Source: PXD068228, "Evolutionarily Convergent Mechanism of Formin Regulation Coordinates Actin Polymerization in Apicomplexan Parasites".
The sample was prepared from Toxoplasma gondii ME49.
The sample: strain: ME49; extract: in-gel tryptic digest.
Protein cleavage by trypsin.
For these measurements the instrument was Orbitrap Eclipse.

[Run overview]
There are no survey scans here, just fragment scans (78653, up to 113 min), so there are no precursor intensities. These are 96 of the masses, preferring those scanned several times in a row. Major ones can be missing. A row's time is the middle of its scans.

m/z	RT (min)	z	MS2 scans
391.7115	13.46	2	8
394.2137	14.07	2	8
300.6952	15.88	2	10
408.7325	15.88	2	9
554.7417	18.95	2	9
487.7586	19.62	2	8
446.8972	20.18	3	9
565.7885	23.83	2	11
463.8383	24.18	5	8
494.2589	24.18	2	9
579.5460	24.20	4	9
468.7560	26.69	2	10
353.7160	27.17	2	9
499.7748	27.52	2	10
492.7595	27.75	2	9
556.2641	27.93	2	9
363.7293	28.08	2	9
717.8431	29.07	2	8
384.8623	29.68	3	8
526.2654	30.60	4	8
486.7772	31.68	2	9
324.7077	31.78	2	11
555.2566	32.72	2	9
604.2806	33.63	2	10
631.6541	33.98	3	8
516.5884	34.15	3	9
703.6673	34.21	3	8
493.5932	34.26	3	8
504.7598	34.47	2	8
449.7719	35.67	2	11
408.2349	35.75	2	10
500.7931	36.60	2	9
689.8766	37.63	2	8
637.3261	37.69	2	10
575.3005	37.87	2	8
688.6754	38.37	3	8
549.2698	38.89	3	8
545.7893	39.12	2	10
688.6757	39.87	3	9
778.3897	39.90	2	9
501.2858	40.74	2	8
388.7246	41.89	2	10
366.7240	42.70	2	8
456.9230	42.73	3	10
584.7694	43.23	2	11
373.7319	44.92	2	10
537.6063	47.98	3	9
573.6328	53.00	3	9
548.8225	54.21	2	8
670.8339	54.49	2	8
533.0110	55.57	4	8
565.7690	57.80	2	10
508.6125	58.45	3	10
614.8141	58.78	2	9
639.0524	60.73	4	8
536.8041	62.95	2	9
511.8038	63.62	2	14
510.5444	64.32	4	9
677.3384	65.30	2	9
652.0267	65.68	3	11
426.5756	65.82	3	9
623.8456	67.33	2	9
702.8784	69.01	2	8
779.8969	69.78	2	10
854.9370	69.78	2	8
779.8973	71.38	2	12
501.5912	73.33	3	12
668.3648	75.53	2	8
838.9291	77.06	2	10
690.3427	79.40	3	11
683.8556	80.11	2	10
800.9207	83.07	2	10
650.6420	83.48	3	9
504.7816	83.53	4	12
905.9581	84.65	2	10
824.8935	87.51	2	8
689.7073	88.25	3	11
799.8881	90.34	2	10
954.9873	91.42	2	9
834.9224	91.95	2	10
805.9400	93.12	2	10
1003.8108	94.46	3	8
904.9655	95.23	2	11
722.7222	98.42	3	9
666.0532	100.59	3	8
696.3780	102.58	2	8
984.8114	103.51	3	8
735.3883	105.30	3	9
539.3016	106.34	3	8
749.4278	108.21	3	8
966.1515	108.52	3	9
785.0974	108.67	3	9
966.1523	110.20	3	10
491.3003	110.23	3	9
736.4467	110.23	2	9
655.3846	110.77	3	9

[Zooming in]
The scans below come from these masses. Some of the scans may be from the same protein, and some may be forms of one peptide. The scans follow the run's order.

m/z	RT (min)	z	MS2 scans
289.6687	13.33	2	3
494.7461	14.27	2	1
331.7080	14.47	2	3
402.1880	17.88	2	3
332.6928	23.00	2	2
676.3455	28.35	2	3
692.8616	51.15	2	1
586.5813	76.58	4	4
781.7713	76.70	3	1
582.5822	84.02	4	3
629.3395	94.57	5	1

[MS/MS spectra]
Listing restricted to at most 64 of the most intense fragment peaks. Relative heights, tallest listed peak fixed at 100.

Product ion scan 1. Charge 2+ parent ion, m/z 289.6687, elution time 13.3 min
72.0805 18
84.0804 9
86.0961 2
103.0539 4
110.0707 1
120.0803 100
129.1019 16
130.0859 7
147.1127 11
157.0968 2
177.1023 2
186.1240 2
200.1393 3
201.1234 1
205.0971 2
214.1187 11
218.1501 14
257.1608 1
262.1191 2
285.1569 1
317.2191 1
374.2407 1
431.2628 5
Fragment matches: none made
Interpretation: none found

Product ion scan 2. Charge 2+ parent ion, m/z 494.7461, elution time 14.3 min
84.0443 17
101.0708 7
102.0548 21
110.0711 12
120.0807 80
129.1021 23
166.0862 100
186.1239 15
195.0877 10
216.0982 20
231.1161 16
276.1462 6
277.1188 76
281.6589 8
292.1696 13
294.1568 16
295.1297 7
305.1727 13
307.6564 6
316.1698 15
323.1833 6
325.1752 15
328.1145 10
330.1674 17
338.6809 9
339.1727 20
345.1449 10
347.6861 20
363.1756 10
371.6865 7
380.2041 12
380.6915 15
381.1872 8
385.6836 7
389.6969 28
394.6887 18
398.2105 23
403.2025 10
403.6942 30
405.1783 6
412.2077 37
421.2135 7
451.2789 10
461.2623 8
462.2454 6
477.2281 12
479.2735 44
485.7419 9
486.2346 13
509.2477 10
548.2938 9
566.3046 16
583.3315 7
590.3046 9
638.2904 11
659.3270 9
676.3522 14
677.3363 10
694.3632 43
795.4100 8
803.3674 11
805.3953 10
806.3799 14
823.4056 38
Fragment matches:
166.0862	y1
295.1297	y2
803.3674	y7
186.1239	b2
323.1833	b3
380.2041	b4
479.2735	b5
566.3046	b6
694.3632	b7
347.6861	b7++
823.4056	b8
412.2077	b8++
277.1188	y2-H2O
405.1783	y3-H2O
305.1727	b3-H2O
363.1756	b4-NH3
461.2623	b5-H2O
462.2454	b5-NH3
548.2938	b6-H2O
676.3522	b7-H2O
677.3363	b7-NH3
338.6809	b7-H2O++
339.1727	b7-NH3++
805.3953	b8-H2O
806.3799	b8-NH3
403.2025	b8-H2O++
403.6942	b8-NH3++
451.2789	a5
795.4100	a8
485.7419	prec-H2O++
486.2346	prec-NH3++
195.0877	int(HG)
216.0982	int(SQ)
294.1568	int(HGV)
381.1872	int(HGVS)
84.0443	immonium E-H2O
101.0708	immonium Q
102.0548	immonium E
110.0711	immonium H
120.0807	immonium F
Interpretation: GKHGVSQEF, 0.99

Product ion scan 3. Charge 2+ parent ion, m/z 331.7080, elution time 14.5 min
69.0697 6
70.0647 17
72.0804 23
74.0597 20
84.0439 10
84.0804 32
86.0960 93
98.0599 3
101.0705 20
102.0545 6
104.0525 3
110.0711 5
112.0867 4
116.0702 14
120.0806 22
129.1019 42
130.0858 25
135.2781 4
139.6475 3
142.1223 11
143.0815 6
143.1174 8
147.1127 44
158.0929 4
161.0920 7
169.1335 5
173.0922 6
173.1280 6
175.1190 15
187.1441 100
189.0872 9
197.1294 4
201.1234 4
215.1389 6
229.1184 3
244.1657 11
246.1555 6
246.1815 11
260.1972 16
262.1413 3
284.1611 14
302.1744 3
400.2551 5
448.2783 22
Fragment matches: none made
Interpretation: unassigned

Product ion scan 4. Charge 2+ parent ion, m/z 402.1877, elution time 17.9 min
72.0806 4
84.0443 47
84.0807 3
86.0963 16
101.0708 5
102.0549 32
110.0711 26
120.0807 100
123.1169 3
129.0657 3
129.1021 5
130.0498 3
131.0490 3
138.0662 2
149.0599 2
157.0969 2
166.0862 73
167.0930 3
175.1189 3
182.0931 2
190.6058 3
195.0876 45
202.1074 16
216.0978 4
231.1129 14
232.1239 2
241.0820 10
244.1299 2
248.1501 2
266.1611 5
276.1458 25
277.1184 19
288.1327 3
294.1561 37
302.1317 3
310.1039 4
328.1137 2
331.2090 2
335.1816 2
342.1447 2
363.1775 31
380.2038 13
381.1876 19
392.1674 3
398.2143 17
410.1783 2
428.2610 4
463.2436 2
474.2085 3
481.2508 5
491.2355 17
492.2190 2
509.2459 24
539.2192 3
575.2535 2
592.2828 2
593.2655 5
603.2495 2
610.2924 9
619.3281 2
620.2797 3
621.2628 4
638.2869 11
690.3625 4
Relative to scan 2, the neutral mass is about 185.12 Da lighter. Recurring here: scan 2's y1. Shifted by that mass: scan 2's b4 to 195.0876 (b2 here), b5 to 294.1561 (b3 here), b6 to 381.1876 (b4 here), b7 to 509.2459 (b5 here), b8 to 638.2869 (b6 here).
Fragment matches:
166.0862	y1
195.0876	b2
294.1561	b3
381.1876	b4
509.2459	b5
638.2869	b6
277.1184	y2-H2O
276.1458	b3-H2O
363.1775	b4-H2O
182.0931	b4-H2O++
491.2355	b5-H2O
492.2190	b5-NH3
620.2797	b6-H2O
621.2628	b6-NH3
167.0930	a2
266.1611	a3
481.2508	a5
610.2924	a6
129.1021	int(GV-CO)
157.0969	int(GV)
216.0978	int(SQ)
244.1299	int(GVS)
72.0806	immonium V
84.0443	immonium E-H2O
101.0708	immonium Q
102.0549	immonium E
110.0711	immonium H
120.0807	immonium F
Interpretation: HGVSQEF, 0.99

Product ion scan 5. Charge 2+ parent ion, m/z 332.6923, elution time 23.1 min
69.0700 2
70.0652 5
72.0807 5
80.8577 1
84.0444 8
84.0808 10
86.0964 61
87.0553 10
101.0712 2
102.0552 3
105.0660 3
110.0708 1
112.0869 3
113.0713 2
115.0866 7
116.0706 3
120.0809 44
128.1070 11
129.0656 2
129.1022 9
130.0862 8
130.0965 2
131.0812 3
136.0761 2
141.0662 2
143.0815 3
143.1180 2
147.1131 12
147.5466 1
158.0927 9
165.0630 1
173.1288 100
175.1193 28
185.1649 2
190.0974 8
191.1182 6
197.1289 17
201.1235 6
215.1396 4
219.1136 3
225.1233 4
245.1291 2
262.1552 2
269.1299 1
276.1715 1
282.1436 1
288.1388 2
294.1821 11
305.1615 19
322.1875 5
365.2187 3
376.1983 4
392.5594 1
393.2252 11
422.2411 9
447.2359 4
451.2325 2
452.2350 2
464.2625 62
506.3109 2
Fragment matches: none made
Interpretation: unknown

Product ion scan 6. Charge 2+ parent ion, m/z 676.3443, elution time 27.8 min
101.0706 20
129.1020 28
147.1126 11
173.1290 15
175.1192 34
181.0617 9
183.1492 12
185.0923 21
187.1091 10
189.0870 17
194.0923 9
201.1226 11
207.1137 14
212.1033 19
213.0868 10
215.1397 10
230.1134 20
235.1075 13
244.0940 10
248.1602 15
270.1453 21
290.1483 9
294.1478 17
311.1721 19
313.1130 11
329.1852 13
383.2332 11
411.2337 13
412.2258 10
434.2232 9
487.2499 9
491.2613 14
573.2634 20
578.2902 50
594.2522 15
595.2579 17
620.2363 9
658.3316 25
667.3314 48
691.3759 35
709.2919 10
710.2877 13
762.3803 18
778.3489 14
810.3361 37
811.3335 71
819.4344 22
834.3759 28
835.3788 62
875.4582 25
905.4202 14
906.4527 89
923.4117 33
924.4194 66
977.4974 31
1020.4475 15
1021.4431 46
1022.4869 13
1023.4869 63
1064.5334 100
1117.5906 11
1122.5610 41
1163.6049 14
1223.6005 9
Fragment matches:
175.1192	y1
491.2613	y5
578.2902	y6
691.3759	y7
819.4344	y8
977.4974	y10
1064.5334	y11
1163.6049	y12
189.0870	b2
270.1453	b3-H2O
101.0706	immonium Q
Interpretation: TSVSASQLSAASSR, 0.99
Probably mixed in: QTVVITDC[Carbamidomethyl]GETK (2+, m/z 675.83): y1 147.1126, b2 230.1134, y2 248.1602, b3 329.1852, y4 434.2232, y5 594.2522, y7 810.3361, y8 923.4117, y9 1022.4869

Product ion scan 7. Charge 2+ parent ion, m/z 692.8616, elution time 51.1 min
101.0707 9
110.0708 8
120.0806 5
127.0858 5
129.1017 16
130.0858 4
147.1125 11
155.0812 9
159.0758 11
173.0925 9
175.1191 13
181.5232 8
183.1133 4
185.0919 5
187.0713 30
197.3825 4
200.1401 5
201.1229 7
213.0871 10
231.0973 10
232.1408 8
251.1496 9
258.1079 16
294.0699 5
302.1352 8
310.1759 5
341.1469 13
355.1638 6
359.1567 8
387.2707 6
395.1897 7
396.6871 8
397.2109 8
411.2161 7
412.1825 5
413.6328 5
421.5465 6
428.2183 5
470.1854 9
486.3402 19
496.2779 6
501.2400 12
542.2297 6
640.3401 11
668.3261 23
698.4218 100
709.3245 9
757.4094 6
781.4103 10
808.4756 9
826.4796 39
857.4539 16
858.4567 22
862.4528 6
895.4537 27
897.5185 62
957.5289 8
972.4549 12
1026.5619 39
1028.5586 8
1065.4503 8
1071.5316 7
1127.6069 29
Fragment matches:
175.1191	y1
387.2707	y3
486.3402	y4
698.4218	y6
826.4796	y7
897.5185	y8
1026.5619	y9
1127.6069	y10
187.0713	b2
258.1079	b3
359.1567	b4
808.4756	y7-H2O
341.1469	b4-H2O
470.1854	b5-H2O
159.0758	a2
155.0812	int(AT-H2O)
173.0925	int(AT)
185.0919	int(PD-CO)
213.0871	int(PD)
231.0973	int(TE)
302.1352	int(ATE)
412.1825	int(AQPD)
101.0707	immonium Q
Interpretation: DAATEAQPDVVLR, 0.90

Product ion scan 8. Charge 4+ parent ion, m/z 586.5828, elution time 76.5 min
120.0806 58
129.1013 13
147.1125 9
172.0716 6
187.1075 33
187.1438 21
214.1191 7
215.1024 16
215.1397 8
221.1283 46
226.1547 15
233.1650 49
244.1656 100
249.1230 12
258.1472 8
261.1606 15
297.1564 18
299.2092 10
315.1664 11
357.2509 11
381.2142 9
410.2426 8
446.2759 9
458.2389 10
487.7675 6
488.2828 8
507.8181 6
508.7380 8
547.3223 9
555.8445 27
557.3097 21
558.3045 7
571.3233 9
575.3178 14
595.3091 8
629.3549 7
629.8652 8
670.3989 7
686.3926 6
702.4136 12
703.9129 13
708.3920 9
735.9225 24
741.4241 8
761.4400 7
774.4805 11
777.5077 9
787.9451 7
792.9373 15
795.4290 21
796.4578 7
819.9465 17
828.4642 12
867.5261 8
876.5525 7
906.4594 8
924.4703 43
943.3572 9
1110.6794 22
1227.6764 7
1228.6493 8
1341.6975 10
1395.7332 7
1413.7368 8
Fragment matches:
147.1125	y1
244.1656	y2
357.2509	y3
777.5077	y7
876.5525	y8
1110.6794	y10
555.8445	y10++
629.3549	y11++
735.9225	y14++
792.9373	y15++
828.4642	y16++
261.1606	b2
575.3178	b6
129.1013	y1-H2O
226.1547	y2-H2O
547.3223	y10-NH3++
703.9129	y14-CH4SO++
796.4578	y16-CH4SO++
819.9465	y16-NH3++
557.3097	b6-H2O
670.3989	b7-H2O
741.4241	b8-H2O
233.1650	a2
172.0716	int(NG)
187.1438	int(TI-CO)
214.1191	int(GGV)
215.1397	int(TI)
258.1472	int(GVT)
315.1664	int(GGVT)
120.0806	immonium F
Interpretation: FLGGVTIANGGVM[Oxidation]PHVHAVLLPK, 0.99

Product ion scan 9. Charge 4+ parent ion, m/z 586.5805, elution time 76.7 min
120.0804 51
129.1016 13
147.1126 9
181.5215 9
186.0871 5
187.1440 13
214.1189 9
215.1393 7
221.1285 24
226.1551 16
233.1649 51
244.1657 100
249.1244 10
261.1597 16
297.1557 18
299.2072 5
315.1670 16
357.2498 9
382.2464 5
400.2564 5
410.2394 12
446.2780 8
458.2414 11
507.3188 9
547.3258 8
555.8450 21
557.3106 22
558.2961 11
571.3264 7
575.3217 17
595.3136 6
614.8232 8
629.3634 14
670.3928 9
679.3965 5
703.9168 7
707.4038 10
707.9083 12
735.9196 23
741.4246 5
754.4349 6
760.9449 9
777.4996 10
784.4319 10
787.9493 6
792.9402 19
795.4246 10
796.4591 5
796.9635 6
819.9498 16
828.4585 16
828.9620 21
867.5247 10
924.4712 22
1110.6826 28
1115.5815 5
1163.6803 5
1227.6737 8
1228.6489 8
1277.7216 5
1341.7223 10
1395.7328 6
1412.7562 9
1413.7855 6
Same precursor as scan 8 and at about the same time. Recurring here: scan 8's y3, y7, y10, y10++, y11++, y14++, y15++ and y16++.
Fragment matches:
147.1126	y1
244.1657	y2
357.2498	y3
777.4996	y7
507.3188	y9++
1110.6826	y10
555.8450	y10++
629.3634	y11++
707.4038	y13++
735.9196	y14++
792.9402	y15++
828.4585	y16++
261.1597	b2
575.3217	b6
129.1016	y1-H2O
226.1551	y2-H2O
547.3258	y10-NH3++
703.9168	y14-CH4SO++
760.9449	y15-CH4SO++
784.4319	y15-NH3++
796.4591	y16-CH4SO++
819.9498	y16-NH3++
557.3106	b6-H2O
670.3928	b7-H2O
741.4246	b8-H2O
233.1649	a2
186.0871	int(AN)
187.1440	int(TI-CO)
214.1189	int(GGV)
215.1393	int(TI)
315.1670	int(GGVT)
120.0804	immonium F
707.9083	y13++ isotope
796.9635	y16-CH4SO++ isotope
828.9620	y16++ isotope
Interpretation: FLGGVTIANGGVM[Oxidation]PHVHAVLLPK, 0.99

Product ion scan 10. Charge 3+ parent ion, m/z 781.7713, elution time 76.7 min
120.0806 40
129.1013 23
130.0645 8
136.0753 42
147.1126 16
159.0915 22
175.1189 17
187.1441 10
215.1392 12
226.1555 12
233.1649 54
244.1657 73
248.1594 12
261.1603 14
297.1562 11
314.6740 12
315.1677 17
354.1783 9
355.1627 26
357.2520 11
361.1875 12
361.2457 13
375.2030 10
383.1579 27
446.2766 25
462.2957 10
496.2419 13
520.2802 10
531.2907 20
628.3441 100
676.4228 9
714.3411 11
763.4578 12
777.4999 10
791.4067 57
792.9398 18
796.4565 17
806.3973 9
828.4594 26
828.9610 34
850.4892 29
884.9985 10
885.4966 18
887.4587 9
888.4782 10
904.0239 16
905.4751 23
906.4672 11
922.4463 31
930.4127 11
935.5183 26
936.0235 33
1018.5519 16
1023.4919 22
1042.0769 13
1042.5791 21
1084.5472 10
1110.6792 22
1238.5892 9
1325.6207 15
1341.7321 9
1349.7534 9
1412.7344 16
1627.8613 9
Same neutral mass as scan 9, at another charge and at about the same time. Recurring here: scan 9's b2, y1, y2, y3, y7, y10, y15++ and y16++.
Fragment matches:
147.1126	y1
244.1657	y2
357.2520	y3
777.4999	y7
1110.6792	y10
792.9398	y15++
828.4594	y16++
884.9985	y17++
935.5183	y18++
1042.0769	y21++
261.1603	b2
375.2030	b4
129.1013	y1-H2O
226.1555	y2-H2O
796.4565	y16-CH4SO++
233.1649	a2
315.1677	int(GGVT)
120.0806	immonium F
828.9610	y16++ isotope
885.4966	y17++ isotope
936.0235	y18++ isotope
1042.5791	y21++ isotope
Interpretation: FLGGVTIANGGVM[Oxidation]PHVHAVLLPK, 0.99

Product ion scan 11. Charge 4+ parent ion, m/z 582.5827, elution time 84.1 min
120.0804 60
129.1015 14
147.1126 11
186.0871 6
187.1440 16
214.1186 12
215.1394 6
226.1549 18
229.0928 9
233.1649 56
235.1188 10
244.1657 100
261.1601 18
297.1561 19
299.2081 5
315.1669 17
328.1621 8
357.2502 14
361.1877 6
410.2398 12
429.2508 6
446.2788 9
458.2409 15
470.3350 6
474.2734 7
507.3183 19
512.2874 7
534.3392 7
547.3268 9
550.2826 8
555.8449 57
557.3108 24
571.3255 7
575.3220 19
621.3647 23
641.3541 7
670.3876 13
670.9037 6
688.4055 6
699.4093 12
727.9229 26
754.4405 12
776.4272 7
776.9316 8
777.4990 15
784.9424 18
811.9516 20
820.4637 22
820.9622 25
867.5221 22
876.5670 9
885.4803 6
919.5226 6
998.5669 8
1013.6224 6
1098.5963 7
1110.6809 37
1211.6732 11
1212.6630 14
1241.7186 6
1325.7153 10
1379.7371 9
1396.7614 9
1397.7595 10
Against scan 10, this peptide measures about 15.99 Da lighter. The peaks in common include scan 10's b2, y1, y2, y3, y7 and y10. Shifted by that mass, divided by the ion's charge: scan 10's y15++ to 784.9424, y16++ to 820.4637.
Fragment matches:
147.1126	y1
244.1657	y2
357.2502	y3
470.3350	y4
777.4990	y7
876.5670	y8
1013.6224	y9
507.3183	y9++
1110.6809	y10
555.8449	y10++
1241.7186	y11
621.3647	y11++
670.9037	y12++
699.4093	y13++
727.9229	y14++
784.9424	y15++
820.4637	y16++
261.1601	b2
474.2734	b5
575.3220	b6
688.4055	b7
129.1015	y1-H2O
226.1549	y2-H2O
547.3268	y10-NH3++
776.4272	y15-NH3++
811.9516	y16-NH3++
557.3108	b6-H2O
670.3876	b7-H2O
233.1649	a2
446.2788	a5
186.0871	int(AN)
187.1440	int(TI-CO)
214.1186	int(GGV)
215.1394	int(TI)
229.0928	int(NGG)
235.1188	int(PH)
315.1669	int(GGVT)
328.1621	int(NGGV)
641.3541	int(PHVHAV)
120.0804	immonium F
776.9316	y15-NH3++ isotope
820.9622	y16++ isotope
Interpretation: FLGGVTIANGGVMPHVHAVLLPK, 0.99

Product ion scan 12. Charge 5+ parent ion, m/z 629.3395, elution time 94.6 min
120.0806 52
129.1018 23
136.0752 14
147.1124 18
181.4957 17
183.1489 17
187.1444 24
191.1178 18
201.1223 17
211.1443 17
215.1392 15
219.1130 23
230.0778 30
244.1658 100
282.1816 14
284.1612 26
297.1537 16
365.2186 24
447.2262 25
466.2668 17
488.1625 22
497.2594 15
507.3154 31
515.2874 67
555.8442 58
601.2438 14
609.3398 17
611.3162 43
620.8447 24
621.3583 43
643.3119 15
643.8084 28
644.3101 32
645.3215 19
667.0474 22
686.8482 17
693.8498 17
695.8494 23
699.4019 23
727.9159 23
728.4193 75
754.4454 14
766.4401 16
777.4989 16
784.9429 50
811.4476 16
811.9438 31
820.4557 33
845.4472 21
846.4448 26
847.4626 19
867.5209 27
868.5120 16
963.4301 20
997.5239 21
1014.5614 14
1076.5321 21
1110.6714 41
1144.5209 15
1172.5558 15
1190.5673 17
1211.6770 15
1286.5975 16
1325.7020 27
Compared with scan 11, the neutral mass is about 815.36 Da heavier. The peaks in common include scan 11's y9++, y10, y10++, y11++, y13++, y14++, y15++ and y16++. Moved by the same mass: scan 11's b2 to 1076.5321 (b9 here).
Fragment matches:
147.1124	y1
244.1658	y2
777.4989	y7
507.3154	y9++
1110.6714	y10
555.8442	y10++
621.3583	y11++
699.4019	y13++
727.9159	y14++
784.9429	y15++
820.4557	y16++
230.0778	b2
488.1625	b4
601.2438	b5
963.4301	b8
1076.5321	b9
1190.5673	b11
645.3215	b12++
695.8494	b13++
129.1018	y1-H2O
811.9438	y16-NH3++
1172.5558	b11-H2O
686.8482	b13-H2O++
183.1489	int(LP-CO)
187.1444	int(TI-CO)
201.1223	int(LS)
211.1443	int(LP)
215.1392	int(TI)
120.0806	immonium F
Interpretation: NDEELSKFLGGVTIANGGVMPHVHAVLLPK, 0.99

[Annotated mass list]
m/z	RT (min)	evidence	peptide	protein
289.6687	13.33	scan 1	no label	-
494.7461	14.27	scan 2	GKHGVSQEF	Histone H2A (A0A125YFR3)
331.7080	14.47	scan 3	no label	-
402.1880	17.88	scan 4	HGVSQEF	Histone H2A (A0A125YFR3)
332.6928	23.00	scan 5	no label	-
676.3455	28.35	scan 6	TSVSASQLSAASSR	WD domain, G-beta repeat-containing protein (S8EXK6)
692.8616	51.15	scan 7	DAATEAQPDVVLR	WD domain, G-beta repeat-containing protein (S8EXK6)
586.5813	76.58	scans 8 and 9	FLGGVTIANGGVM[Oxidation]PHVHAVLLPK	Histone H2A (A0A125YFR3)
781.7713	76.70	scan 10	FLGGVTIANGGVM[Oxidation]PHVHAVLLPK	Histone H2A (A0A125YFR3)
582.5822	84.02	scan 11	FLGGVTIANGGVMPHVHAVLLPK	Histone H2A (A0A125YFR3)
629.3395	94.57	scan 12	NDEELSKFLGGVTIANGGVMPHVHAVLLPK	Histone H2A (A0A125YFR3)

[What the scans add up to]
- Scans 2, 4, 8, 9, 10, 11 and 12: 4 peptides of Histone H2A (TGME49_261580, A0A125YFR3). These scans cover residues 92-121 and 127-135 of its 135 residues.
- Scans 6 and 7: 2 peptides of WD domain, G-beta repeat-containing protein (TGME49_200280, S8EXK6). These scans cover residues 450-463 and 904-916 of its 948 residues.